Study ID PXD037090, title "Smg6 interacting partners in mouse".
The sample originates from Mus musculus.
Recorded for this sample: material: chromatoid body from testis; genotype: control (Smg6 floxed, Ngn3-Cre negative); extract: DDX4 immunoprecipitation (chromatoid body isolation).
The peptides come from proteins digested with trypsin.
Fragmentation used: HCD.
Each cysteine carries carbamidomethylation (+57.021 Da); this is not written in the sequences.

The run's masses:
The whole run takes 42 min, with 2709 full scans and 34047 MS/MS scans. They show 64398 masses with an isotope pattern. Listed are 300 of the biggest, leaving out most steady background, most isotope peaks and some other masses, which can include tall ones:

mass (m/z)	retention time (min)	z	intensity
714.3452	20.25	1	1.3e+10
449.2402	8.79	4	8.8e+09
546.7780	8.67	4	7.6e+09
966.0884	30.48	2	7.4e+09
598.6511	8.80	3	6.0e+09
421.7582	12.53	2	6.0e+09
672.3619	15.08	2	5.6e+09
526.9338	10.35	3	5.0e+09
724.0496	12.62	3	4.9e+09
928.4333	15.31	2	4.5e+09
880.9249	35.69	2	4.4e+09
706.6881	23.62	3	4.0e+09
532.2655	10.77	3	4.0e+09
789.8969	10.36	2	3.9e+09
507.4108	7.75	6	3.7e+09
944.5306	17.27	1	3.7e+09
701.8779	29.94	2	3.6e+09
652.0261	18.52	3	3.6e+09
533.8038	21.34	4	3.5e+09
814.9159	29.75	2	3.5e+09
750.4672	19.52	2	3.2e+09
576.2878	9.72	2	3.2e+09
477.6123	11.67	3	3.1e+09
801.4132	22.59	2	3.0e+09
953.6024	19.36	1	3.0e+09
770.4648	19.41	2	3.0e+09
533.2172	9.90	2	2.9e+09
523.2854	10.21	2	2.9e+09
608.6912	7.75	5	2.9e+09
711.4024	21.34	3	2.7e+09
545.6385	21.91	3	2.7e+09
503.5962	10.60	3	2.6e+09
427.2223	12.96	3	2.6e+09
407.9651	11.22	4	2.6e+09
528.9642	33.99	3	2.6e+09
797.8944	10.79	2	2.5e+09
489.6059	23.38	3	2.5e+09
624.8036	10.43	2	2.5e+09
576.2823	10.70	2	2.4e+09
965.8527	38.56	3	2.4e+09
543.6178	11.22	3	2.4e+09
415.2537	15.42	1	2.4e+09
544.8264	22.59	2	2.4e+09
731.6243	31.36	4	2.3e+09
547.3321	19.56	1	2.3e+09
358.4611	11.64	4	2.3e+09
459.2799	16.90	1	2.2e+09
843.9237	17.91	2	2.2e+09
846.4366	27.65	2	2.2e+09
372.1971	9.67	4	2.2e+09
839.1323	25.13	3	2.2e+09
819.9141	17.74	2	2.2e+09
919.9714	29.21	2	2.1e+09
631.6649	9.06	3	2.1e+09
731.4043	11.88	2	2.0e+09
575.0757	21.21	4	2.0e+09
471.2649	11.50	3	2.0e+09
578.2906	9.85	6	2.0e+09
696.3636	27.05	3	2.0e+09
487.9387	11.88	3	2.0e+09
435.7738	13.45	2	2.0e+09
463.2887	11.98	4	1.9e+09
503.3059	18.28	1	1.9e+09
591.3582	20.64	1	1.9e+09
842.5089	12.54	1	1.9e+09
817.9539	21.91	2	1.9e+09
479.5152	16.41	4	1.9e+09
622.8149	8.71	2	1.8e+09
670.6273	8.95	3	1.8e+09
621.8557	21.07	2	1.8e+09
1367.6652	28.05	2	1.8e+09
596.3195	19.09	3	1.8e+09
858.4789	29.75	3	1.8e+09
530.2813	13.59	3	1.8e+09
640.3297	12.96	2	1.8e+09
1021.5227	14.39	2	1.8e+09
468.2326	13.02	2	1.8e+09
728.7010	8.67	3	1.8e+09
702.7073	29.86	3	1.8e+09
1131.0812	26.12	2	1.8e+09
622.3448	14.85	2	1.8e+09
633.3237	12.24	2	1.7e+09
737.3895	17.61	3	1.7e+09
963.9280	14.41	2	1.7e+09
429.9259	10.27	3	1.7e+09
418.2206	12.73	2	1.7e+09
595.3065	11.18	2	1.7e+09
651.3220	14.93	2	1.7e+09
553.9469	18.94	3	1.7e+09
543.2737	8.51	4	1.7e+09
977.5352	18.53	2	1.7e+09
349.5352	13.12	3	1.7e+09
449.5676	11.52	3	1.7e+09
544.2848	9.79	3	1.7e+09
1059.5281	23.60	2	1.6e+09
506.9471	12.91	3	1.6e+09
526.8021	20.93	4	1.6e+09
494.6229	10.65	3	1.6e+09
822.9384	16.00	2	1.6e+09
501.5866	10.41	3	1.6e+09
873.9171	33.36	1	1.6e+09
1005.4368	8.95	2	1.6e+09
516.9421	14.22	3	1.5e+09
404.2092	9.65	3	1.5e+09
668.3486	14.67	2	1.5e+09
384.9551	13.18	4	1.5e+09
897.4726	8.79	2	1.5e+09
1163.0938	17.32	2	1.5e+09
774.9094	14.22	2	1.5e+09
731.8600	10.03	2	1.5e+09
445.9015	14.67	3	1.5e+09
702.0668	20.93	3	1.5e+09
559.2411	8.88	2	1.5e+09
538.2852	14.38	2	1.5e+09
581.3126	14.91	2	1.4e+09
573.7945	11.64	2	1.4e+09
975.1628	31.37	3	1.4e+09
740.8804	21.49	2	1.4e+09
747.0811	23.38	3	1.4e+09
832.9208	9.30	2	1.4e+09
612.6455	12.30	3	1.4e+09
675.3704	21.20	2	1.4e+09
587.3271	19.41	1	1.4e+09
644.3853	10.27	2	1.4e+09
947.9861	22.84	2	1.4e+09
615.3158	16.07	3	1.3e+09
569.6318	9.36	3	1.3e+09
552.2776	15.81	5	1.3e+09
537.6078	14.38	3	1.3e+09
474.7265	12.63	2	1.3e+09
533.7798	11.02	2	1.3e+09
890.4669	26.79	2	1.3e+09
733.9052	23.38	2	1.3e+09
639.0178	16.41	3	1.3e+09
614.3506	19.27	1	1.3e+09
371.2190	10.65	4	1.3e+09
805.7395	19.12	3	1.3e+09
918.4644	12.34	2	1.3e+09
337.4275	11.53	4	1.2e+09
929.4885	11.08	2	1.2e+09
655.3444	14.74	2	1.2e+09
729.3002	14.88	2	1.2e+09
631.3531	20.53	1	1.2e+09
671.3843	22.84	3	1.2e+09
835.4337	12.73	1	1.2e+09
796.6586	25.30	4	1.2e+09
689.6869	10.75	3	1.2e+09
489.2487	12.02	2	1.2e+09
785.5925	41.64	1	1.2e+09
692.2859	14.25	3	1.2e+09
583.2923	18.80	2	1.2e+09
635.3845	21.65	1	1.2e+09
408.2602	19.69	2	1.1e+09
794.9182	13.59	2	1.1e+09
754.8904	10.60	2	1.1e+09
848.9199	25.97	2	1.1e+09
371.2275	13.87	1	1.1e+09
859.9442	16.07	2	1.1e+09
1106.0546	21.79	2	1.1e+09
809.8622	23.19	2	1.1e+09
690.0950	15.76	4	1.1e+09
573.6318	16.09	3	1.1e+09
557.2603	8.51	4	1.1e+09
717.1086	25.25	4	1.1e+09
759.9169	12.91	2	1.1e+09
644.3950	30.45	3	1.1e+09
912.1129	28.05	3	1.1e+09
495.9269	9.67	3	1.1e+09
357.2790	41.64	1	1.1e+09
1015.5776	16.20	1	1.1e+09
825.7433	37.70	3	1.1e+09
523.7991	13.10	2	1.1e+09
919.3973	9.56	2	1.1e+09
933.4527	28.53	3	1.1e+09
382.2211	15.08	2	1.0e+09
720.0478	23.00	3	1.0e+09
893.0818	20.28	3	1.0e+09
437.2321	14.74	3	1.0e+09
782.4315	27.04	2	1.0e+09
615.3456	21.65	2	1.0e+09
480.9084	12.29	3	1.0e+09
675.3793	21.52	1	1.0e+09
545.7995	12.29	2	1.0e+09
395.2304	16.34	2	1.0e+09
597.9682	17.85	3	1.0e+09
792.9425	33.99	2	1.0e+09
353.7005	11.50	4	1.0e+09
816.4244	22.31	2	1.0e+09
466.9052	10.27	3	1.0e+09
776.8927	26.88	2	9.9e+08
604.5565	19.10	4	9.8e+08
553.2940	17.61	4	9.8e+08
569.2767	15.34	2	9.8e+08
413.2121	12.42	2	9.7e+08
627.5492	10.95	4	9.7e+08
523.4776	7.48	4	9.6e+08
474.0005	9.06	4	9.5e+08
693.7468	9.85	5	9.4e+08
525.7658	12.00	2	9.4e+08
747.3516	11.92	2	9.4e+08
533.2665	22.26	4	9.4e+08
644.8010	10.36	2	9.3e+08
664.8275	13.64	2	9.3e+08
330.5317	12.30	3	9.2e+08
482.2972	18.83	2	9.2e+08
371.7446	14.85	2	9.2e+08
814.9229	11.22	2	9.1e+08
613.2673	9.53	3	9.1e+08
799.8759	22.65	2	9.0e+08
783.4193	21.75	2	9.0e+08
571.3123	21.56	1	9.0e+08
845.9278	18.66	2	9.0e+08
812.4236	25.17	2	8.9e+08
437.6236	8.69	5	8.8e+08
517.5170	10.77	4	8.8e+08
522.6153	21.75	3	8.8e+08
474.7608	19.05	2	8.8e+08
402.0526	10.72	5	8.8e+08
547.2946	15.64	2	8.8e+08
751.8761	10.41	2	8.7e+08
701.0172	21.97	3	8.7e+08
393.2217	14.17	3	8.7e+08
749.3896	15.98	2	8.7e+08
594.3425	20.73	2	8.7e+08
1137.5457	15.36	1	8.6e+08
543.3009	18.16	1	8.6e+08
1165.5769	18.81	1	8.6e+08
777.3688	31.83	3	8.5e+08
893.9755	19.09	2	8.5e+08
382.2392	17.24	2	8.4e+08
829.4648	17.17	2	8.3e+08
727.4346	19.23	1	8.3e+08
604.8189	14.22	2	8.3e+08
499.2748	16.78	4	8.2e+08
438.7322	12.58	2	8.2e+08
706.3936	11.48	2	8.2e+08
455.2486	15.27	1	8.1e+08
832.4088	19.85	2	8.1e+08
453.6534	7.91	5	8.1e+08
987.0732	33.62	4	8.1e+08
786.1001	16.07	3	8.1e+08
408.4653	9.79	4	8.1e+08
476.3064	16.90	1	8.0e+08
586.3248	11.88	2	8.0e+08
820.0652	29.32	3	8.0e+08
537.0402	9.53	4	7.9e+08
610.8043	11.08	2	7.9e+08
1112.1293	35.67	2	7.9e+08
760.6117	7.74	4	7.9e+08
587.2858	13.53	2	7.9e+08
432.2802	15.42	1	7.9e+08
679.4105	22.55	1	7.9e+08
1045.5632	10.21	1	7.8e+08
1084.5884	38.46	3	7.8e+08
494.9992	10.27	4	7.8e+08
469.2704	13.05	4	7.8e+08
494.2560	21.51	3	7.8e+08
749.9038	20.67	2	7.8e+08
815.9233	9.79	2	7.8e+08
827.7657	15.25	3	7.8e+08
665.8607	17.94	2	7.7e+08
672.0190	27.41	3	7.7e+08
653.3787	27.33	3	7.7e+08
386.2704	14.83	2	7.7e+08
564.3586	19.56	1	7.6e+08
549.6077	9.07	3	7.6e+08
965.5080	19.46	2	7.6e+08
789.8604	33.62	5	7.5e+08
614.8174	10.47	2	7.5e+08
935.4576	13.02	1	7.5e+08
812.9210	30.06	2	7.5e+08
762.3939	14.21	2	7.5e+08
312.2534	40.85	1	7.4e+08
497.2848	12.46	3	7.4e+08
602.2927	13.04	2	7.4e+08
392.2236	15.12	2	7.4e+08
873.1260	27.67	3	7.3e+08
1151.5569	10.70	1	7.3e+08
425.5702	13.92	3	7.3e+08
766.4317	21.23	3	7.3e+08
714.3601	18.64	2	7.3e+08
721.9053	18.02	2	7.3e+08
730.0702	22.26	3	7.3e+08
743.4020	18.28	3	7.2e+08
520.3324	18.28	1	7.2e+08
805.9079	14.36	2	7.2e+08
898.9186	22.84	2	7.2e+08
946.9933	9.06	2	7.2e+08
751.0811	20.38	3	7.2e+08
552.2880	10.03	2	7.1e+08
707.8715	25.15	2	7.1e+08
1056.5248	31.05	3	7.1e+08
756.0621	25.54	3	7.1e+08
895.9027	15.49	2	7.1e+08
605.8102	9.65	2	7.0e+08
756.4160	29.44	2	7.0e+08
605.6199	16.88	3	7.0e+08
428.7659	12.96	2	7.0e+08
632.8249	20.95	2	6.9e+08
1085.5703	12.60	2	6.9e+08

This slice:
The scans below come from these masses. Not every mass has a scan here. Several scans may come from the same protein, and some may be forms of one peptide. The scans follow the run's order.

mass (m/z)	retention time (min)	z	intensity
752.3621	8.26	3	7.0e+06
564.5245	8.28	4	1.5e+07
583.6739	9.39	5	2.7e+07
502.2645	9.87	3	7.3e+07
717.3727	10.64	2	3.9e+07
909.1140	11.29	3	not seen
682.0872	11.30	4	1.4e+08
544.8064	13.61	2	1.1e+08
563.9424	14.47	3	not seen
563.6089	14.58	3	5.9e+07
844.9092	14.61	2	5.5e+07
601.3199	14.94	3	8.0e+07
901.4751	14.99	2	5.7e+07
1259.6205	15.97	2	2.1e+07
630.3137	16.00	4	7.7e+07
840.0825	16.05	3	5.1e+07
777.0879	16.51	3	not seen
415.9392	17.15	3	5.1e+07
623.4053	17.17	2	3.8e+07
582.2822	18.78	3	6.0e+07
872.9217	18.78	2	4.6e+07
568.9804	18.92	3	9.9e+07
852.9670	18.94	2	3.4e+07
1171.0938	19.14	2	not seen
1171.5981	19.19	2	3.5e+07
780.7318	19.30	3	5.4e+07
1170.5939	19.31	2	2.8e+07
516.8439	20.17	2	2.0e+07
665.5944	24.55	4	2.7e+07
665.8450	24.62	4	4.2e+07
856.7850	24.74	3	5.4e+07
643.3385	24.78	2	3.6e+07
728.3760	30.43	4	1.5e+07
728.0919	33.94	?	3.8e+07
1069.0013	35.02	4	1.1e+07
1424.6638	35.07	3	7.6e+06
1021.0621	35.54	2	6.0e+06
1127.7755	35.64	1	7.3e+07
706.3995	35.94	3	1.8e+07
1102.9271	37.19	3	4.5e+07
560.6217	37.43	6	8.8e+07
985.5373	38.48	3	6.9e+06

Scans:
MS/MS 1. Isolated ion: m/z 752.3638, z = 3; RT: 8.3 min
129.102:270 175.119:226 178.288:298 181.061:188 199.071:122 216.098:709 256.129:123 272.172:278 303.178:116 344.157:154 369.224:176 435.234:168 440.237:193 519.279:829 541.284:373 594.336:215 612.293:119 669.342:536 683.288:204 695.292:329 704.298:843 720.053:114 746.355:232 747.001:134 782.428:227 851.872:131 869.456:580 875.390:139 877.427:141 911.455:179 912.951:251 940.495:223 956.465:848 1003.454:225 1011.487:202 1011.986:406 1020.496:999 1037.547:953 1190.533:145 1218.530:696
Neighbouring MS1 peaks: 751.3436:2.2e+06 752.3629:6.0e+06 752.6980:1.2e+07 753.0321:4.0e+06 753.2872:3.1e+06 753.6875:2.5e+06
Fragment matches:
175.12: y1
199.07: b2-NH3
216.10: b2
256.13: PAS internal
303.18: y3
344.16: b3
435.23: y8++
440.24: y4
519.28: y10++
541.28: y5
669.34: y6
746.36: precursor-H2O+++
782.43: y7
869.46: y8
877.43: y16++
912.95: y17++
940.50: y9
956.47: y18++
1011.49: y19-H2O++
1011.99: y19-NH3++
1020.50: y19++
1037.55: y10
1190.53: a11
1218.53: b11
Matches: {"SQQSAERSQSEPASIQTHAGR": "99%"}
Protein: Tudor domain-containing protein 5 (Tdrd5, Q5VCS6)

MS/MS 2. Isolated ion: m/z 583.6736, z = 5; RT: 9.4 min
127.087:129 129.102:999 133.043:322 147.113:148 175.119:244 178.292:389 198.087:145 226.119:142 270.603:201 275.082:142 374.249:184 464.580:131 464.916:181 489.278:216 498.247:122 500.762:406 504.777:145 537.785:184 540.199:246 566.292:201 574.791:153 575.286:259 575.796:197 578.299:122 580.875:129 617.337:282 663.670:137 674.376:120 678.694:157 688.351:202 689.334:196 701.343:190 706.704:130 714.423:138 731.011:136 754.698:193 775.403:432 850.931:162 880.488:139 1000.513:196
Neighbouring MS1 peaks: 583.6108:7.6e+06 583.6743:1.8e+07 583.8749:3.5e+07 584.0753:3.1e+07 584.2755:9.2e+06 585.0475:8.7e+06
Fragment matches:
133.04: a1
175.12: y1
226.12: PQ internal
270.60: b6++
275.08: b3
374.25: y3
489.28: y4
500.76: y9++
540.20: b6
617.34: y5
663.67: y17+++
731.01: y19+++
754.70: y20+++
775.40: y7
850.93: y15++
1000.51: y9
Matches: {"CGGAGHIASDCKFQRPGDPQSAQDKAR": "90%"}
Protein: Splicing factor 1 (Sf1, Q64213)

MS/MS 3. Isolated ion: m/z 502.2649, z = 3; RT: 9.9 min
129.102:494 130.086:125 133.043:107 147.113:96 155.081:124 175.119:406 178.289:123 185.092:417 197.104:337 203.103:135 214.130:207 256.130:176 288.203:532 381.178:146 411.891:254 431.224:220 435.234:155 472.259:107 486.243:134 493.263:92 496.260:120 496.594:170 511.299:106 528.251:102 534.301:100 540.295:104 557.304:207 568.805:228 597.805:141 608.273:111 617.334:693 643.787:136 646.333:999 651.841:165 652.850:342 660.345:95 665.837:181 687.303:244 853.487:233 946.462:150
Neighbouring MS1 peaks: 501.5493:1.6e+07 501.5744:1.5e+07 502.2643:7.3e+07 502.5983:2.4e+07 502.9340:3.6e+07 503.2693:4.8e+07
Fragment matches:
133.04: imm C(cam)
175.12: y1
197.10: b2-NH3
214.13: b2
431.22: y11+++
435.23: y3
486.24: b9++
496.26: precursor-H2O+++
496.59: precursor-NH3+++
511.30: b5
534.30: y4
597.81: y10++
646.33: y11++
665.84: b12++
Matches: {"GRPSICSGRVPYR": "99%"}
Protein: Tudor domain-containing protein 5 (Tdrd5, Q5VCS6)

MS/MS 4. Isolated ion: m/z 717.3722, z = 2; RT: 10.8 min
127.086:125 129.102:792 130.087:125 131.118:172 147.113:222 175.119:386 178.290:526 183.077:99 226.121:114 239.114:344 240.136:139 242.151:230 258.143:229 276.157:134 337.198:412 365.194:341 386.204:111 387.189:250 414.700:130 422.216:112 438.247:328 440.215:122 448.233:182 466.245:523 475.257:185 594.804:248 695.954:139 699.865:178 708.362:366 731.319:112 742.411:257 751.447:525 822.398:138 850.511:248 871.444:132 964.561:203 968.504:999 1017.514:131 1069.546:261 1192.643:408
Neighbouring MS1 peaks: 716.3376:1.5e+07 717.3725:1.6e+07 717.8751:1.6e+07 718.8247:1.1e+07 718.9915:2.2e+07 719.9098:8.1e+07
Fragment matches:
129.10: y1-H2O
130.09: y1-NH3
147.11: y1
239.11: HT internal
258.14: y2-H2O
276.16: y2
337.20: a4
365.19: b4
386.20: y3-H2O
387.19: y3-NH3
414.70: b9-H2O++
438.25: a5
448.23: b5-H2O
466.25: b5
475.26: y4
594.80: y11-H2O++
708.36: precursor-H2O++
742.41: y7
871.44: y8
968.50: y9
1069.55: y10
Matches: {"GGIHTPEGPIAQEK": "99%"}
Protein: Tudor domain-containing protein 5 (Tdrd5, Q5VCS6)
Apparently also in the isolation window: LQNNNVYTIAKR, charge 2, m/z 717.40; its peaks: y1 175.12, b2 242.15, y6 751.45, y7 850.51, y8 964.56, y10 1192.64

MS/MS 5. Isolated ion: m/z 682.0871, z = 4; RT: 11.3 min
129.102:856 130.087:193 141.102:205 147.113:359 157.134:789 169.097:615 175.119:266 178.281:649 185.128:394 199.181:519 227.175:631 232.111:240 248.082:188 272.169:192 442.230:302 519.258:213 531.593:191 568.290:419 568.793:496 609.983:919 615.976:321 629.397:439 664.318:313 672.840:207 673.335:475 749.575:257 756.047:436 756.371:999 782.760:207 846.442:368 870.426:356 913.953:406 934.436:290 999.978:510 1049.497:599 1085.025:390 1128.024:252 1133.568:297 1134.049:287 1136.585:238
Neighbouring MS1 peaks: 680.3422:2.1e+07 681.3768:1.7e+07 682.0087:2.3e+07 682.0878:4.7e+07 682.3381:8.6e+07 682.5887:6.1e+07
Fragment matches:
129.10: y1-H2O
130.09: y1-NH3
147.11: y1
157.13: a2
185.13: b2
442.23: b5-H2O
629.40: y6
756.05: y23+++
870.43: y17++
913.95: y18++
999.98: y20++
1049.50: y21++
1085.03: y22++
1133.57: y23++
Matches: {"ALSSTPAVGDSPENHSGSVESSPGSLKK": "90%"}
Protein: Tudor domain-containing protein 5 (Tdrd5, Q5VCS6)

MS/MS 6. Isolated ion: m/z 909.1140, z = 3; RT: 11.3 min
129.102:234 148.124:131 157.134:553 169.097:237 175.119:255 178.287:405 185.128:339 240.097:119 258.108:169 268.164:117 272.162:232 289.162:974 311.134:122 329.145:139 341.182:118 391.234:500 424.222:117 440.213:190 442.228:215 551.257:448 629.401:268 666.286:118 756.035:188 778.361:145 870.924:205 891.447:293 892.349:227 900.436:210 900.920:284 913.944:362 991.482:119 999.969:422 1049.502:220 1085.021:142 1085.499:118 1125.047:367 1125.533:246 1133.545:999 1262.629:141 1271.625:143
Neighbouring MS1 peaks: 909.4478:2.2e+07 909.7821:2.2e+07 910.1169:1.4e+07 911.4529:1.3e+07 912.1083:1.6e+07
The same neutral mass as scan 5, in a different charge state and at about the same time. Shared peaks include that scan's b2, y6, y18++, y20++, y21++, y22++ and y23++.
Fragment matches:
129.10: y1-H2O
157.13: a2
185.13: b2
268.16: PAV internal
272.16: b3
329.15: SSPG internal
341.18: b4-H2O
440.21: PAVGD internal
442.23: b5-H2O
629.40: y6
913.94: y18++
999.97: y20++
1049.50: y21++
1085.02: y22++
1133.55: y23++
Matches: {"ALSSTPAVGDSPENHSGSVESSPGSLKK": "90%"}
Protein: Tudor domain-containing protein 5 (Tdrd5, Q5VCS6)

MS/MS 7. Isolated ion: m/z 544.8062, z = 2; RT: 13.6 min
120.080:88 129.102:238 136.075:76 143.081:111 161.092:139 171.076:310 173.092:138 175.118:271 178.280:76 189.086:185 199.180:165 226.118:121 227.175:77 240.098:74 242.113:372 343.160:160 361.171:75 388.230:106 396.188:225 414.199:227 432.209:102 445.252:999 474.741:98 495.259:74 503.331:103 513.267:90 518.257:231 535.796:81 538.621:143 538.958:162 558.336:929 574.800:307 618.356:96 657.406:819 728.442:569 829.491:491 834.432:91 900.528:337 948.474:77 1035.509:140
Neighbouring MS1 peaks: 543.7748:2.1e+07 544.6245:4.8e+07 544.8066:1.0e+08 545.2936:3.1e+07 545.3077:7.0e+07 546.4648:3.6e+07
Fragment matches:
143.08: AA internal
161.09: a2
171.08: b2-H2O
173.09: TA internal
175.12: y1
189.09: b2
242.11: b3-H2O
343.16: b4-H2O
361.17: b4
388.23: y4
414.20: b5-H2O
432.21: b5
445.25: y5
513.27: b6-H2O
535.80: precursor-H2O++
558.34: y6
657.41: y7
728.44: y8
829.49: y9
900.53: y10
Matches: {"STATAVLGAAAR": "99%"}
Protein: Tudor domain-containing protein 5 (Tdrd5, Q5VCS6)

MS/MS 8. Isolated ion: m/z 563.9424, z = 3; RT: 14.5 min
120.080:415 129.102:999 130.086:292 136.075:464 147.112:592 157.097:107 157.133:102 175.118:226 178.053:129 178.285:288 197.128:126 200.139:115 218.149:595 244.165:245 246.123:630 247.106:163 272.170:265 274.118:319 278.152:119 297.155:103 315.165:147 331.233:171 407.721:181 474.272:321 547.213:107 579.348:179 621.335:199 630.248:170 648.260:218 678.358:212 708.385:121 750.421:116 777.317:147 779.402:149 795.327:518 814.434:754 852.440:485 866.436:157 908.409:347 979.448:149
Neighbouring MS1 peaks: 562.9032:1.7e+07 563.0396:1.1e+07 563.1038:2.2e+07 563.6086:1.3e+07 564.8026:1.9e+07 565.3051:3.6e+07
Fragment matches:
120.08: imm F
129.10: y1-H2O
130.09: y1-NH3
136.08: imm Y
147.11: y1
278.15: y2
474.27: y4
621.34: y5
678.36: y6
779.40: y7
866.44: y8
Matches: {"MKQQGSYSTGFPVMK via the M+1 peak": "98%"}
Protein: Tudor domain-containing protein 5 (Tdrd5, Q5VCS6)

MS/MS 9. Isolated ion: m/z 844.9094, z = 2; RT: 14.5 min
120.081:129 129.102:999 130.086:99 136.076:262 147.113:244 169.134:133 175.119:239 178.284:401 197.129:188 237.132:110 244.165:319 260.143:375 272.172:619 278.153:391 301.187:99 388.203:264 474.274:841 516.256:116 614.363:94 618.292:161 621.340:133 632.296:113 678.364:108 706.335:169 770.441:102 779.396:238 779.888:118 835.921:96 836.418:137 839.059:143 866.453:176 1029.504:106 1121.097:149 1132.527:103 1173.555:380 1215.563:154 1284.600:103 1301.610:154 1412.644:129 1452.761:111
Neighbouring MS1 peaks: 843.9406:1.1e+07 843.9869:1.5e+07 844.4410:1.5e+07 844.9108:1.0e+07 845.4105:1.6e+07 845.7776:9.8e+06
Fragment matches:
120.08: imm F
129.10: y1-H2O
130.09: y1-NH3
136.08: imm Y
147.11: y1
169.13: PV-CO internal
197.13: PV internal
260.14: b2
278.15: y2
388.20: b3
474.27: y4
516.26: b4
621.34: y5
678.36: y6
706.34: b13++
779.40: y14++
835.92: precursor-H2O++
836.42: precursor-H2O++ M+1
866.45: y8
1029.50: y9
1173.56: y11
1215.56: b11
1284.60: y12-NH3
1301.61: y12
1412.64: y13-NH3
Matches: {"MKQQGSYSTGFPVMK": "99%"}
Protein: Tudor domain-containing protein 5 (Tdrd5, Q5VCS6)

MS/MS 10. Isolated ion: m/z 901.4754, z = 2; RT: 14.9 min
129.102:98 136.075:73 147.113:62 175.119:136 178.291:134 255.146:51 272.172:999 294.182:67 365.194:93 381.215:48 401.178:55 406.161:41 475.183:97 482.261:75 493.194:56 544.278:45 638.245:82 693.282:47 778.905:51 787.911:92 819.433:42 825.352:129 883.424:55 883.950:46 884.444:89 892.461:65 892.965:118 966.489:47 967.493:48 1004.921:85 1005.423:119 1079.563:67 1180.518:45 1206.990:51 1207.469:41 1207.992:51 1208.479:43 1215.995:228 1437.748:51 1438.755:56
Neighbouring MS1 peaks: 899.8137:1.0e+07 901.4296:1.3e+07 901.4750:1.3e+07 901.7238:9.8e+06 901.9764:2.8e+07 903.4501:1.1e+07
Fragment matches:
129.10: y1-H2O
147.11: y1
294.18: y2
365.19: b3
482.26: y4
778.91: y13-H2O++
787.91: y13++
819.43: b7-NH3
892.46: precursor-H2O++
892.97: precursor-NH3++
966.49: y8
967.49: y8 M+1
1079.56: y9
1437.75: y12
1438.76: y12 M+1
Matches: {"LNHTEKLNQLESTFK": "99%"}
Protein: Tudor domain-containing protein 5 (Tdrd5, Q5VCS6)

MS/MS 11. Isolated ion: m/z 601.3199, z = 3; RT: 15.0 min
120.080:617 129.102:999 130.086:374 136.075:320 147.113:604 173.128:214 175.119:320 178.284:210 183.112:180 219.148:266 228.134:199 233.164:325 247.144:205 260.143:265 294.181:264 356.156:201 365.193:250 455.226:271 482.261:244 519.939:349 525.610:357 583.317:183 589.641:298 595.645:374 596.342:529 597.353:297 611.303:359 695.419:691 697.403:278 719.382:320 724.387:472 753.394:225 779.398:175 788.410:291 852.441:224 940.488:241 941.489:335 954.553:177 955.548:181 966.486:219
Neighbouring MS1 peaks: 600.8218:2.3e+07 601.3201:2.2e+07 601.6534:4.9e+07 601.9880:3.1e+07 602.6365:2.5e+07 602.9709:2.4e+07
The same neutral mass as scan 10, at another charge and at about the same time. The peaks in common include that scan's b3, y1, y2, y4 and y8.
Fragment matches:
120.08: imm F
129.10: y1-H2O
130.09: y1-NH3
147.11: y1
228.13: b2
294.18: y2
365.19: b3
482.26: y4
525.61: y13+++
595.65: precursor-NH3+++
611.30: y5
719.38: y12++
724.39: y6
779.40: y13-NH3++
852.44: y7
966.49: y8
Matches: {"LNHTEKLNQLESTFK": "99%"}
Protein: Tudor domain-containing protein 5 (Tdrd5, Q5VCS6)

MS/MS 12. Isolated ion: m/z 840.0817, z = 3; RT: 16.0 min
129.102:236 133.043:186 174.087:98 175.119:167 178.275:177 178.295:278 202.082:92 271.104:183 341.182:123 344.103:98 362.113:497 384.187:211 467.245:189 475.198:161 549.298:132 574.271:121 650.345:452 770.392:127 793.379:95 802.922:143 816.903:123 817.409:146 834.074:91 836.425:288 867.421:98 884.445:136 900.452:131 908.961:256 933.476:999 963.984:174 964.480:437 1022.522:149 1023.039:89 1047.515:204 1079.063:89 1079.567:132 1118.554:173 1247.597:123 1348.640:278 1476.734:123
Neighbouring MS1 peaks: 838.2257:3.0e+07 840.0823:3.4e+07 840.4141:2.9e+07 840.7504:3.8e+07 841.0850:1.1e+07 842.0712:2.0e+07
Fragment matches:
133.04: imm C(cam)
174.09: a2
175.12: y1
202.08: b2
341.18: PDK internal
344.10: b3-H2O
362.11: b3
467.25: y8++
475.20: b4
549.30: y5
650.35: y6
793.38: b14++
802.92: y14++
834.07: precursor-H2O+++
836.43: y7
900.45: y16-NH3++
908.96: y16++
933.48: y8
963.98: y17-H2O++
964.48: y17-NH3++
1022.52: y18++
1047.52: y9
1079.06: y19++
1079.57: y19++ M+1
1118.55: y10
1247.60: y11
1348.64: y12
1476.73: y13
Matches: {"NSCLVQPDKKTEANPWTSSLSR": "99%"}
Protein: Tudor domain-containing protein 5 (Tdrd5, Q5VCS6)

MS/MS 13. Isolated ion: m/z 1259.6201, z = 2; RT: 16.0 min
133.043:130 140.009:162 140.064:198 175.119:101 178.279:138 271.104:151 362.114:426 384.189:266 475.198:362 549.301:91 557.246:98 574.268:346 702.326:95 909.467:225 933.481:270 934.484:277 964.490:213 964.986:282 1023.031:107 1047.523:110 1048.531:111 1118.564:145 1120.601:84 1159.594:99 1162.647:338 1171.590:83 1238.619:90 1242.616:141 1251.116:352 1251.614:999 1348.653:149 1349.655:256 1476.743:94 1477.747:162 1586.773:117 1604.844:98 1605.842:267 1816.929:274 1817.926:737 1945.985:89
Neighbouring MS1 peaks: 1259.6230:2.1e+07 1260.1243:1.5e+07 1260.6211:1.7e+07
The same neutral mass as scan 12, at another charge and at about the same time. The peaks in common include that scan's b4, y1, y5, y8, y9, y10, y12 and y13.
Fragment matches:
133.04: imm C(cam)
175.12: y1
362.11: b3
475.20: b4
549.30: y5
557.25: b5-NH3
574.27: b5
702.33: b6
933.48: y8
934.48: y8 M+1
964.49: y17-NH3++
964.99: y17-NH3++ M+1
1047.52: y9
1048.53: y9 M+1
1118.56: y10
1251.12: precursor-NH3++
1251.61: precursor-NH3++ M+1
1348.65: y12
1476.74: y13
1477.75: y13 M+1
1604.84: y14
1816.93: y16
Matches: {"NSCLVQPDKKTEANPWTSSLSR": "99%"}
Protein: Tudor domain-containing protein 5 (Tdrd5, Q5VCS6)

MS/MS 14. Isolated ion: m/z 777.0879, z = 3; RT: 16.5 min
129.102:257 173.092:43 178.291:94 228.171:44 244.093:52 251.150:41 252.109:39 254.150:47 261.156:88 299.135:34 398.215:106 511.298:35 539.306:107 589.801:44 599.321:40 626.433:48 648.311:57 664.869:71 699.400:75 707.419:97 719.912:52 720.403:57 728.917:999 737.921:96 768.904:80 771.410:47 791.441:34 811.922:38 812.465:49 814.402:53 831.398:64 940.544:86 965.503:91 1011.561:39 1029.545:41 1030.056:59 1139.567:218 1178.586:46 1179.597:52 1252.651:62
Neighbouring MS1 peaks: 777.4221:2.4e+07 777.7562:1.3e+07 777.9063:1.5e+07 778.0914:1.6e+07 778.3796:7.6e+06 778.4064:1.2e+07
Fragment matches: nothing assigned
Matches: no peptide assigned

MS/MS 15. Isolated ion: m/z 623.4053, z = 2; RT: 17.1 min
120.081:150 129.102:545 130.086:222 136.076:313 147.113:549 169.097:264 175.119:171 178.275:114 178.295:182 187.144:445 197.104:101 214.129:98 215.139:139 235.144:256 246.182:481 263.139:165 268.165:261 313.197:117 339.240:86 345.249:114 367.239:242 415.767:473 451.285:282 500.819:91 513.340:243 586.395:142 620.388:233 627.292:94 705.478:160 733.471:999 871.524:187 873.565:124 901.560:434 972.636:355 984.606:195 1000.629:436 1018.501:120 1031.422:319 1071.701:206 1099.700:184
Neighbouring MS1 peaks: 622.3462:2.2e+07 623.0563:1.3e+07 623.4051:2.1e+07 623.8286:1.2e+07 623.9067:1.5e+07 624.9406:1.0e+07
Fragment matches:
129.10: y1-H2O
130.09: y1-NH3
147.11: y1
169.10: PA internal
197.10: b2-NH3
214.13: b2
246.18: y2
268.17: PAV internal
313.20: b3
345.25: y3
367.24: b7++
415.77: b8++
451.29: b9++
500.82: b10++
513.34: y5
620.39: b6
705.48: a7
733.47: b7
873.57: a9
901.56: b9
972.64: a10
1000.63: b10
1071.70: a11
1099.70: b11
Matches: {"GRVPPILPAVVK": "99%"}
Protein: Tudor domain-containing protein 5 (Tdrd5, Q5VCS6)

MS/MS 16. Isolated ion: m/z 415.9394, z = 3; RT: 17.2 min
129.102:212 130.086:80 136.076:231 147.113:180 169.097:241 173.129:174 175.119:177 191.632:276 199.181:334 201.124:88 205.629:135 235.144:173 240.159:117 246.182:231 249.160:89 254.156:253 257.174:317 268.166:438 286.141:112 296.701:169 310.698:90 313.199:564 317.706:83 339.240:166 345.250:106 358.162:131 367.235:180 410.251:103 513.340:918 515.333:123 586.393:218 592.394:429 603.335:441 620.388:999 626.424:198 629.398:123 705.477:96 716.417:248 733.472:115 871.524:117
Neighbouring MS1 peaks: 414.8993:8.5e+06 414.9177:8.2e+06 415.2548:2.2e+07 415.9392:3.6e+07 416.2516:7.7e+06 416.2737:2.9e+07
The same neutral mass as scan 15, in a different charge state and at about the same time. Shared peaks include that scan's b3, b6, b7, y1, y2, y3 and y5.
Fragment matches:
129.10: y1-H2O
130.09: y1-NH3
147.11: y1
169.10: PA internal
173.13: y3++
205.63: b4++
246.18: y2
254.16: b5++
257.17: y5++
268.17: PAV internal
310.70: b6++
313.20: b3
345.25: y3
367.24: PAVV internal
410.25: b4
513.34: y5
592.39: a6
620.39: b6
626.42: y6
705.48: a7
733.47: b7
Matches: {"GRVPPILPAVVK": "99%"}
Protein: Tudor domain-containing protein 5 (Tdrd5, Q5VCS6)

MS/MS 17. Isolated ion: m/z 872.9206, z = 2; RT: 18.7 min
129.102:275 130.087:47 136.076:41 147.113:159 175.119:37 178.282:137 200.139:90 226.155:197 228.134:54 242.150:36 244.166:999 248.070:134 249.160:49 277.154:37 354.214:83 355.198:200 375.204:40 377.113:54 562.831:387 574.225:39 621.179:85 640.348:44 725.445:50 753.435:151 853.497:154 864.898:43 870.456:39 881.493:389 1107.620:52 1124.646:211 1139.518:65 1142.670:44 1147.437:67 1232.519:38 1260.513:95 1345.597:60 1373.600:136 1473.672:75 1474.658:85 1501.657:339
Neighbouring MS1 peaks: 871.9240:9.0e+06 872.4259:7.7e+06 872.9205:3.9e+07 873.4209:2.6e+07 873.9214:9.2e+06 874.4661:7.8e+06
Fragment matches:
129.10: y1-H2O
130.09: y1-NH3
147.11: y1
226.16: y2-H2O
242.15: LQ internal
244.17: y2
248.07: b2
354.21: y3-H2O
355.20: y3-NH3
377.11: b3
562.83: y9++
574.23: b9++
621.18: b5
753.44: PRWSIL internal
853.50: y7-H2O
1107.62: y9-NH3
1124.65: y9
1147.44: b9
1260.51: b10
1373.60: b11
1473.67: a12
1501.66: b12
Matches: {"SCEEDPRWSILQPK": "99%"}
Protein: Tudor domain-containing protein 5 (Tdrd5, Q5VCS6)

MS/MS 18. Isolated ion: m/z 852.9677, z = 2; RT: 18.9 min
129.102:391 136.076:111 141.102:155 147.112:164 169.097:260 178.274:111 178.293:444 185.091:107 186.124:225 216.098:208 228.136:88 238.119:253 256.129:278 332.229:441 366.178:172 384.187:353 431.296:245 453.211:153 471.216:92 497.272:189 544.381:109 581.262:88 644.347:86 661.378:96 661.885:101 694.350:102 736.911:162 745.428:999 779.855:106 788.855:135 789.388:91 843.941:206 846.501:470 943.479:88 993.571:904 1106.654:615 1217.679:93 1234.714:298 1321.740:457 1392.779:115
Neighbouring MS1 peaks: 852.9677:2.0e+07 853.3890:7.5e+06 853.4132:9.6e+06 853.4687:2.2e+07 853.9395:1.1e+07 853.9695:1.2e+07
Fragment matches:
129.10: y1-H2O
141.10: PA-CO internal
147.11: y1
169.10: PA internal
185.09: SP internal
186.12: GK internal
216.10: b3
228.14: NL internal
238.12: SPA-H2O internal
256.13: SPA internal
332.23: y3
366.18: b5-H2O
384.19: b5
431.30: y4
453.21: b6-H2O
471.22: b6
497.27: PASQL internal
544.38: y5
581.26: b7-H2O
661.38: y12++
661.89: y12++ M+1
694.35: b8-H2O
736.91: y14-NH3++
745.43: y14++
846.50: y8
993.57: y9
1106.65: y10
1217.68: y11-NH3
1234.71: y11
1321.74: y12
1392.78: y13
Matches: {"AGSPASQLFTSNLVGKK": "99%"}
Protein: Tudor domain-containing protein 5 (Tdrd5, Q5VCS6)

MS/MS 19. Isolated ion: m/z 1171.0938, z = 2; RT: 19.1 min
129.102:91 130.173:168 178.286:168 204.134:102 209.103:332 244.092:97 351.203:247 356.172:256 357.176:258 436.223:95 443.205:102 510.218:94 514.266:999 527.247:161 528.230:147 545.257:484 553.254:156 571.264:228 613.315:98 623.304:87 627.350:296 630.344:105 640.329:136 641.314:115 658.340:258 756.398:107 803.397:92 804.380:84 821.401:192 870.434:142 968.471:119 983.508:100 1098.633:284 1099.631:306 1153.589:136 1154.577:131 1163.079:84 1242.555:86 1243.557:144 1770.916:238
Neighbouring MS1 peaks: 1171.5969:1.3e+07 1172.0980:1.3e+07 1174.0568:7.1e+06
Fragment matches:
129.10: y1-H2O
209.10: b2
356.17: b3
436.22: y4
443.21: b4
553.25: b5-H2O
571.26: b5
1098.63: y10
1099.63: y10 M+1
1242.56: b11
1243.56: b11 M+1
Matches: {"AHFSQPISNMEPPKQVLSMAK via the M+1 peak": "40%", "AHFSQPISN(deam)MEPPKQVLSMAK": "30%", "AHFSQPISNMEPPKQ(deam)VLSMAK": "20%"}
Protein: Tudor domain-containing protein 5 (Tdrd5, Q5VCS6)

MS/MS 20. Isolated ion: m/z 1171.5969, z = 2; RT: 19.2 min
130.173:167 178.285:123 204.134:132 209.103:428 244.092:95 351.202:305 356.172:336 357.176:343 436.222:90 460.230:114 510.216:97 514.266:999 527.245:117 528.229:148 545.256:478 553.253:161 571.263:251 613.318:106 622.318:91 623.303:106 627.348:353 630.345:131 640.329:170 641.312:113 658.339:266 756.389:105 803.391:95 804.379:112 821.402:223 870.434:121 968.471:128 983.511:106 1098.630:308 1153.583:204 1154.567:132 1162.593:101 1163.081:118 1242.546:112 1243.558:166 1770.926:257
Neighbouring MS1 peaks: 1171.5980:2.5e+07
Fragment matches:
209.10: b2
356.17: b3
436.22: y4
553.25: b5-H2O
571.26: b5
1098.63: y10
1242.55: b11
1243.56: b11 M+1
Matches: {"AHFSQPISNMEPPKQVLSMAK via the M+2 peak": "80%", "AHFSQPISN(deam)MEPPKQVLSMAK via the M+1 peak": "10%"}
Protein: Tudor domain-containing protein 5 (Tdrd5, Q5VCS6)

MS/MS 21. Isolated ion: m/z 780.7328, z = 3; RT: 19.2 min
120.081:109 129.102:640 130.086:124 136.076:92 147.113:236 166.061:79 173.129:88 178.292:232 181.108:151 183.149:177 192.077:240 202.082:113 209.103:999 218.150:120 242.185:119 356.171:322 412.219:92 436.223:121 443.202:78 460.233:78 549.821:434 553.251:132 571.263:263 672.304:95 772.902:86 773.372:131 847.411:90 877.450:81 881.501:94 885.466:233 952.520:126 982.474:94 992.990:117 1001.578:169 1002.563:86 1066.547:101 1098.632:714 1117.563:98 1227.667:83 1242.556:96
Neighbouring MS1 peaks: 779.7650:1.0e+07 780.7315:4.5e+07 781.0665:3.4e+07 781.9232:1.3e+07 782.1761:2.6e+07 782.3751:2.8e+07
Fragment matches:
120.08: imm F
129.10: y1-H2O
130.09: y1-NH3
147.11: y1
181.11: a2
202.08: SN internal
209.10: b2
218.15: y2
356.17: b3
412.22: PISN internal
436.22: y4
443.20: b4
549.82: y10++
553.25: b5-H2O
571.26: b5
672.30: PISNME internal
885.47: y16++
982.47: b9
1001.58: y9
1066.55: y19++
1098.63: y10
1227.67: y11
1242.56: b11
Matches: {"AHFSQPISNMEPPKQVLSMAK": "99%"}
Protein: Tudor domain-containing protein 5 (Tdrd5, Q5VCS6)

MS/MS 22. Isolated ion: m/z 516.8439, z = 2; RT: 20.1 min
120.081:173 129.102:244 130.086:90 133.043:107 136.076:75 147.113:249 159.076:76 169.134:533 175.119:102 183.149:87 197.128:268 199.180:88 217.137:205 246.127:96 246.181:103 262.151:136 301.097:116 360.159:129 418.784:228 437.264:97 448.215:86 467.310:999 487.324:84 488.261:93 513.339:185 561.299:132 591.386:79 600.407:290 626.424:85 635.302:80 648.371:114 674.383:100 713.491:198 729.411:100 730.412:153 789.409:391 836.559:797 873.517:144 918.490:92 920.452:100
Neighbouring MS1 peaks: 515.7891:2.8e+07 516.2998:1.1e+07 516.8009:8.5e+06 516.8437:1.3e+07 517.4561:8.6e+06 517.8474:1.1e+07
Relative to scan 15, this peptide measures about 213.12 Da lighter. The peaks in common include scan 15's y1, y2 and y5.
Fragment matches:
129.10: y1-H2O
130.09: y1-NH3
147.11: y1
169.13: a2
197.13: b2
246.18: y2
418.78: y8++
467.31: y9++
513.34: y5
591.39: PILPAV internal
626.42: y6
836.56: y8
Matches: {"VPPILPAVVK": "99%"}
Protein: Tudor domain-containing protein 5 (Tdrd5, Q5VCS6)

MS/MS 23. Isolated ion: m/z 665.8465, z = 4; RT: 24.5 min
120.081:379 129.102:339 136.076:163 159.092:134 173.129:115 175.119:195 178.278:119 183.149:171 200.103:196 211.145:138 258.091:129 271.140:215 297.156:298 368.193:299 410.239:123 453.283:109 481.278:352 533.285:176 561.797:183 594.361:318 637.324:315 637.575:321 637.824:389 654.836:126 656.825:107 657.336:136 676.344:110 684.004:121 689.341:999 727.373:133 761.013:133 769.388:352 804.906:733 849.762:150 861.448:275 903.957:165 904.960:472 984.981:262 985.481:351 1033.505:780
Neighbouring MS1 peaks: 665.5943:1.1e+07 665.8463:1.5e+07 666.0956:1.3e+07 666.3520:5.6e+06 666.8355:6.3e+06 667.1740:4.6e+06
Fragment matches:
159.09: imm W
175.12: y1
183.15: a2
200.10: AQ internal
211.15: b2
258.09: PC internal
271.14: AQA internal
297.16: PAQ internal
368.19: PAQA internal
410.24: b4
453.28: a5
481.28: b5
533.29: y4
594.36: b6
637.32: y22++++
637.58: y22++++ M+1
637.82: y22++++ M+2
676.34: y11++
689.34: y17+++
769.39: y12++
804.91: y13++
861.45: y14++
904.96: y15++
984.98: y16++
985.48: y16++ M+1
1033.51: y17++
Matches: {"LPAQAIPCSLAWVRPAEEHWTAR via the M+1 peak": "99%"}
Protein: Tudor domain-containing protein 5 (Tdrd5, Q5VCS6)

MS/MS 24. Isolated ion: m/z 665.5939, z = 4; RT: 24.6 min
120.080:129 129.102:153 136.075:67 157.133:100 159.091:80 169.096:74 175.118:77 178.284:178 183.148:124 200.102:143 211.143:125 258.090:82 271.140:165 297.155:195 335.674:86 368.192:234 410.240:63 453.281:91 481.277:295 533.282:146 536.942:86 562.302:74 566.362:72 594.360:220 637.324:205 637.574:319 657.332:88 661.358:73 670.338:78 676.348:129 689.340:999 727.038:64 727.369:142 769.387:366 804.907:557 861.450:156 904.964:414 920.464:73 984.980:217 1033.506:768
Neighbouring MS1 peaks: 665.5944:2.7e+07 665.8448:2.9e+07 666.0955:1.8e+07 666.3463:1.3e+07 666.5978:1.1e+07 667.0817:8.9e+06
Fragment matches:
159.09: imm W
169.10: PA internal
175.12: y1
183.15: a2
200.10: AQ internal
211.14: b2
258.09: PC internal
271.14: AQA internal
297.16: PAQ internal
335.67: y5++
368.19: PAQA internal
410.24: b4
453.28: a5
481.28: b5
533.28: y4
536.94: y13+++
566.36: a6
594.36: b6
637.32: y22++++
637.57: y22++++ M+1
670.34: y5
676.35: y11++
689.34: y17+++
727.04: y18+++
727.37: y18+++ M+1
769.39: y12++
804.91: y13++
861.45: y14++
904.96: y15++
920.46: b9-H2O
984.98: y16++
1033.51: y17++
Matches: {"LPAQAIPCSLAWVRPAEEHWTAR": "99%"}
Protein: Tudor domain-containing protein 5 (Tdrd5, Q5VCS6)

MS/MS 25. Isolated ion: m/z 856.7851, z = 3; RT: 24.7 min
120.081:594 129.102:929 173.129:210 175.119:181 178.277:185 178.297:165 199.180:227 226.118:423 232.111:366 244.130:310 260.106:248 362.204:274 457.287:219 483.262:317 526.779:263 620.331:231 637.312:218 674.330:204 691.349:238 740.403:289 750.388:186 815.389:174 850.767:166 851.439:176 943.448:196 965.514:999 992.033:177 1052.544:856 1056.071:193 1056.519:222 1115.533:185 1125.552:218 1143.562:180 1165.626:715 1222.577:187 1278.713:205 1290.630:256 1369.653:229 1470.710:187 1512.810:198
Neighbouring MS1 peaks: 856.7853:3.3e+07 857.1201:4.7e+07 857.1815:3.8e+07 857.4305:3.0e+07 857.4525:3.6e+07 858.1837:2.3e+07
Fragment matches:
120.08: imm F
129.10: y1-H2O
226.12: b2-H2O
244.13: b2
362.20: y3
483.26: y8++
526.78: y9++
637.31: b12-NH3++
691.35: PQHQIS internal
740.40: y6
750.39: b14-NH3++
815.39: b8
850.77: precursor-H2O+++
851.44: y7-NH3
943.45: b9
965.51: y8
1052.54: y9
1056.52: b10
1125.55: b11-H2O
1143.56: b11
1165.63: y10
1278.71: y11
1290.63: b12
1512.81: y13
Matches: {"DKSQGAIDQLSFILSPQHQISQK": "99%"}
Protein: Tudor domain-containing protein 5 (Tdrd5, Q5VCS6)

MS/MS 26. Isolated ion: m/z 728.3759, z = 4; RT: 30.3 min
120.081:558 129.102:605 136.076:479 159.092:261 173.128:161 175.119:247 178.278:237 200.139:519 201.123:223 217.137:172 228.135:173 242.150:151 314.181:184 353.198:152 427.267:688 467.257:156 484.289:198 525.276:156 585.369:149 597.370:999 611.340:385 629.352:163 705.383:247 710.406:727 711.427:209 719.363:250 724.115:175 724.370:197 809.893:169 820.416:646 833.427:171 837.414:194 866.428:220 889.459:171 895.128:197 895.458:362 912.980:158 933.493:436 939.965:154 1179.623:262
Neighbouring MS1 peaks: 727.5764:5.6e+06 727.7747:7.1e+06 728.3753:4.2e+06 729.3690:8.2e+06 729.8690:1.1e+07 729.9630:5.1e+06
Fragment matches:
120.08: imm F
136.08: imm Y
159.09: imm W
175.12: y1
200.14: a2
228.14: b2
353.20: y6++
467.26: y8++
705.38: y6
724.12: precursor-NH3++++
724.37: precursor-NH3++++ M+1
809.89: b13++
820.42: y7
866.43: b14++
895.13: y22+++
895.46: y22+++ M+1
933.49: y8
939.97: b15++
1179.62: y10
Matches: {"NLWEHYYKDGQAIIFVIDSSDKLR": "90%"}
Protein: ADP-ribosylation factor-like protein 6 (Arl6, O88848)

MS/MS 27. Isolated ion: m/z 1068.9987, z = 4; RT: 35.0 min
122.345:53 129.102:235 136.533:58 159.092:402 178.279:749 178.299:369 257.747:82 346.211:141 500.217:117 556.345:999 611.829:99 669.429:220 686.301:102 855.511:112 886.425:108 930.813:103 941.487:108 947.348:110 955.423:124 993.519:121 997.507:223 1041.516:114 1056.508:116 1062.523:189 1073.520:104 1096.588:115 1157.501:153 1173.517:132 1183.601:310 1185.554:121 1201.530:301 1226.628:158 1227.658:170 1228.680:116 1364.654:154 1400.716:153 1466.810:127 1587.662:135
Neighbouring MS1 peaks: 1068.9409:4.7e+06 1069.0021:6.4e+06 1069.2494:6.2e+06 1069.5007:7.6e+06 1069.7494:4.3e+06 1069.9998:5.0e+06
Fragment matches:
129.10: y1-H2O
159.09: imm W
346.21: y3
500.22: PCLE internal
556.35: y5
669.43: y6
855.51: y7
1041.52: y18-NH3++
1201.53: b10
1587.66: b14
Matches: {"DLKEENEDEVPTGMPCLESVTIGDDVWDENWLPLQAK via the M+1 peak": "55%"}
Protein: Tudor domain-containing protein 5 (Tdrd5, Q5VCS6), if the peptide is right

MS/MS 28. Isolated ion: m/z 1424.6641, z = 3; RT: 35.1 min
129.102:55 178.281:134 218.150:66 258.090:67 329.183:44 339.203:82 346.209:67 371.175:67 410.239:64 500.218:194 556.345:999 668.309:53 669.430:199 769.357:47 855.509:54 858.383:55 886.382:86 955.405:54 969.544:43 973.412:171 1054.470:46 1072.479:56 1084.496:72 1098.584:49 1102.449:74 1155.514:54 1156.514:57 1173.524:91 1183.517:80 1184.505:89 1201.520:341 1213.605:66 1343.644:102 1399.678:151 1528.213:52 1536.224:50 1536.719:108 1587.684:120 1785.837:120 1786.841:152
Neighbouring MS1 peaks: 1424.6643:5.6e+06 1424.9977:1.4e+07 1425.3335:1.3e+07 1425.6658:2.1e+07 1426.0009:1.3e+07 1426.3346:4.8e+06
Fragment matches:
129.10: y1-H2O
218.15: y2
258.09: PC internal
329.18: y3-NH3
339.20: b3-H2O
346.21: y3
371.18: PCL internal
410.24: PLQA internal
500.22: PCLE internal
556.35: y5
669.43: y6
855.51: y7
858.38: b7
955.41: b8-H2O
969.54: y8
973.41: b8
1098.58: y9
1102.45: b9
1173.52: a10
1183.52: b10-H2O
1184.51: b10-NH3
1201.52: b10
1213.61: y10
1536.22: y27++
1536.72: y27++ M+1
1587.68: b14
1785.84: y15
1786.84: y15 M+1
Matches: {"DLKEENEDEVPTGMPCLESVTIGDDVWDENWLPLQAK": "90%"}
Protein: Tudor domain-containing protein 5 (Tdrd5, Q5VCS6)

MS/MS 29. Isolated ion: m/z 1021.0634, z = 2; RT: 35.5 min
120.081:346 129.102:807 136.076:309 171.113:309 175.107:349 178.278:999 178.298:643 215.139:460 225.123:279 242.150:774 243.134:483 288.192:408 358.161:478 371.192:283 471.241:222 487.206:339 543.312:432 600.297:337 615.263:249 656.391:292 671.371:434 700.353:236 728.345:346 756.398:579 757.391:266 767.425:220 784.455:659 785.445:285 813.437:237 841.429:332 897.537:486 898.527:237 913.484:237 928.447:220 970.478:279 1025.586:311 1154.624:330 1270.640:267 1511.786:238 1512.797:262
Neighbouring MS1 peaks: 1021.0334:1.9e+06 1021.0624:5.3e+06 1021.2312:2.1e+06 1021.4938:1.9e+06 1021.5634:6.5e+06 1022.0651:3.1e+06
Fragment matches:
175.11: y2
225.12: b2-NH3
242.15: b2
288.19: y3
358.16: LED internal
371.19: LQE internal
471.24: LEDL internal
487.21: ELED internal
671.37: b6
756.40: b13++
767.43: b7-NH3
784.46: b7
897.54: b8
1025.59: b9
1154.62: b10
1511.79: b13
1512.80: b13 M+1
Matches: {"IQKETALLQELEDLELGV": "90%"}
Protein: Eukaryotic translation initiation factor 2A (Eif2a, Q8BJW6)

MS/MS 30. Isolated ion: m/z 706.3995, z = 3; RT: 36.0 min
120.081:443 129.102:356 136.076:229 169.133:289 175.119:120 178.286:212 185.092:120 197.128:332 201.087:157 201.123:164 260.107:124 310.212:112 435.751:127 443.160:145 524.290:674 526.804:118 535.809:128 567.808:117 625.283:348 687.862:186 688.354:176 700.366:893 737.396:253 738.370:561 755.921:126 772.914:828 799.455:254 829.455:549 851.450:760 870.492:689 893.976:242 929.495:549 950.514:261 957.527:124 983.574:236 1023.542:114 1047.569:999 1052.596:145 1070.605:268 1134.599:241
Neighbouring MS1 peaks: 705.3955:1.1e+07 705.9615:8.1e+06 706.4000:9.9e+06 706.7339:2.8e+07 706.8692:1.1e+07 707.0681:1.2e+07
Fragment matches:
120.08: imm F
129.10: y1-H2O
169.13: PV-CO internal
185.09: SP internal
197.13: PV internal
201.12: LS internal
310.21: PVL internal
435.75: b8++
524.29: y9++
526.80: b10-H2O++
535.81: b10++
567.81: y10++
625.28: y5
738.37: y6
799.46: b7
851.45: y7
870.49: b8
950.51: y8
983.57: b9
1047.57: y9
1052.60: b10-H2O
1070.61: b10
1134.60: y10
Matches: {"SELKDLLALSPVLLSDFEK": "90%"}
Protein: Tudor domain-containing protein 5 (Tdrd5, Q5VCS6)

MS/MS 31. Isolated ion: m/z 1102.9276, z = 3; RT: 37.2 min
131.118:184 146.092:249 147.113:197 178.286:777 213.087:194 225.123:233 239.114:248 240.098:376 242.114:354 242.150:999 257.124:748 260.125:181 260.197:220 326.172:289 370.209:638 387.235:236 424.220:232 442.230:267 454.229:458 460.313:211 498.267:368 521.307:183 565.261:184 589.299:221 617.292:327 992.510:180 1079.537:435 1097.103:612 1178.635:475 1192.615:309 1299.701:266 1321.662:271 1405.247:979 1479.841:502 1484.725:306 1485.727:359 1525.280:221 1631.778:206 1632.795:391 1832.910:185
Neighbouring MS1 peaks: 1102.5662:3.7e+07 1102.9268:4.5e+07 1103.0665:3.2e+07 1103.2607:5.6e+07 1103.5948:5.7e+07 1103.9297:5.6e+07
Fragment matches:
147.11: y1
225.12: b2-NH3
242.15: b2
260.20: y2
326.17: PDL internal
370.21: b3
424.22: FYI internal
454.23: QPDL internal
460.31: y4
498.27: b4
617.29: PDLQY internal
1097.10: y19++
1178.64: y20++
1405.25: y24++
1479.84: y12
Matches: {"IQQQPDLQYPLDSSTLPKLEEFYISLIK": "90%"}
Protein: Tudor domain-containing protein 5 (Tdrd5, Q5VCS6)

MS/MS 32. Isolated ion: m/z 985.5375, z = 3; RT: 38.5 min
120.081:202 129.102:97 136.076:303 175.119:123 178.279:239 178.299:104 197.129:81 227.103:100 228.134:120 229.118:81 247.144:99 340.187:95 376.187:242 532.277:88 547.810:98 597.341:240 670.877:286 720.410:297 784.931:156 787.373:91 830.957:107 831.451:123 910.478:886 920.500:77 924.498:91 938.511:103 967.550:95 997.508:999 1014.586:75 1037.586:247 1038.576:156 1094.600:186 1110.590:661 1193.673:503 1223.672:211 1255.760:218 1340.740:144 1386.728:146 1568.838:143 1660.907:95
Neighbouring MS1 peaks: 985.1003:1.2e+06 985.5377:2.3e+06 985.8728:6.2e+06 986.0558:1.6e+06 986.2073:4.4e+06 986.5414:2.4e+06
Fragment matches:
120.08: imm F
136.08: imm Y
175.12: y1
229.12: LD internal
247.14: VF internal
376.19: FVE internal
910.48: y7
920.50: b9-H2O
938.51: b9
997.51: y8
1037.59: b10
1094.60: b11
1110.59: y9
1193.67: b12
1223.67: y10
1340.74: b13
1386.73: y11
1568.84: b15
Matches: {"LPPLDTSTLVGVFVEYIISPSQFYIR": "80%", "PLPLDTSTLVGVFVEYIISPSQFYIR": "10%"}
Protein: Tudor domain-containing protein 5 (Tdrd5, Q5VCS6), if the peptide is right

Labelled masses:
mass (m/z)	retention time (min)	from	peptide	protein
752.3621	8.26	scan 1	SQQSAERSQSEPASIQTHAGR	Tdrd5
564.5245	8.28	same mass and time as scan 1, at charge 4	SQQSAERSQSEPASIQTHAGR	Tdrd5
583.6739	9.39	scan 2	CGGAGHIASDCKFQRPGDPQSAQDKAR	Sf1
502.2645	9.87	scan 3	GRPSICSGRVPYR	Tdrd5
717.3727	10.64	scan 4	GGIHTPEGPIAQEK	Tdrd5
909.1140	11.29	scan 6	ALSSTPAVGDSPENHSGSVESSPGSLKK	Tdrd5
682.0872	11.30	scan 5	ALSSTPAVGDSPENHSGSVESSPGSLKK	Tdrd5
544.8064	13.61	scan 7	STATAVLGAAAR	Tdrd5
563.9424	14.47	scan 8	MKQQGSYSTGFPVMK via the M+1 peak	Tdrd5
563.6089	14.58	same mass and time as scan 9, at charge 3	MKQQGSYSTGFPVMK	Tdrd5
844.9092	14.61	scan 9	MKQQGSYSTGFPVMK	Tdrd5
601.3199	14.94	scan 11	LNHTEKLNQLESTFK	Tdrd5
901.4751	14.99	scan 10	LNHTEKLNQLESTFK	Tdrd5
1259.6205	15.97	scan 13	NSCLVQPDKKTEANPWTSSLSR	Tdrd5
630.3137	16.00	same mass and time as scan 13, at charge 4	NSCLVQPDKKTEANPWTSSLSR	Tdrd5
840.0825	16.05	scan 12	NSCLVQPDKKTEANPWTSSLSR	Tdrd5
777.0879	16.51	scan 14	unknown	-
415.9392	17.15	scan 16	GRVPPILPAVVK	Tdrd5
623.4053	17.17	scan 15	GRVPPILPAVVK	Tdrd5
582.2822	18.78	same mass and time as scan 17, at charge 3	SCEEDPRWSILQPK	Tdrd5
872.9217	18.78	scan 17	SCEEDPRWSILQPK	Tdrd5
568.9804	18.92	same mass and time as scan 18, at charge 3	AGSPASQLFTSNLVGKK	Tdrd5
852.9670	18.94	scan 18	AGSPASQLFTSNLVGKK	Tdrd5
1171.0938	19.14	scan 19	AHFSQPISNMEPPKQVLSMAK via the M+1 peak (uncertain)	Tdrd5
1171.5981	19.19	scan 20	AHFSQPISNMEPPKQVLSMAK via the M+2 peak (uncertain)	Tdrd5
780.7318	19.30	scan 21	AHFSQPISNMEPPKQVLSMAK	Tdrd5
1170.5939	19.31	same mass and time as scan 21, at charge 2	AHFSQPISNMEPPKQVLSMAK	Tdrd5
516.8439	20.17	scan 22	VPPILPAVVK	Tdrd5
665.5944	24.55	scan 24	LPAQAIPCSLAWVRPAEEHWTAR	Tdrd5
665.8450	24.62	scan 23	LPAQAIPCSLAWVRPAEEHWTAR via the M+1 peak	Tdrd5
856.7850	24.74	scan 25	DKSQGAIDQLSFILSPQHQISQK	Tdrd5
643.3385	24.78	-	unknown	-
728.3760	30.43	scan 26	NLWEHYYKDGQAIIFVIDSSDKLR	Arl6
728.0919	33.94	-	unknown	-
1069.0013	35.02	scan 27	DLKEENEDEVPTGMPCLESVTIGDDVWDENWLPLQAK via the M+1 peak (uncertain)	Tdrd5, if the peptide is right
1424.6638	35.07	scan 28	DLKEENEDEVPTGMPCLESVTIGDDVWDENWLPLQAK	Tdrd5
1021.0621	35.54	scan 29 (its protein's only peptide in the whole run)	IQKETALLQELEDLELGV	Eif2a (rests on one peptide)
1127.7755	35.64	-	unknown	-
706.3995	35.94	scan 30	SELKDLLALSPVLLSDFEK	Tdrd5
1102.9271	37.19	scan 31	IQQQPDLQYPLDSSTLPKLEEFYISLIK	Tdrd5
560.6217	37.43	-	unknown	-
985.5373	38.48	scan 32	LPPLDTSTLVGVFVEYIISPSQFYIR (uncertain)	Tdrd5, if the peptide is right

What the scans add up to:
- Scans 1, 3, 4, 5, 6, 7, 8, 9, 10, 11, 12, 13, 15, 16, 17, 18, 19, 20, 21, 22, 23, 24, 25, 28, 30 and 31: 18 peptides of Tudor domain-containing protein 5 (Tdrd5, Q5VCS6). These scans cover residues 107-150, 218-253, 265-279, 380-401, 592-614, 753-803, 807-823, 860-873, 880-928, 933-960, 974-996 and 1002-1013 of its 1040 residues. Scans 27 and 32 may belong here too.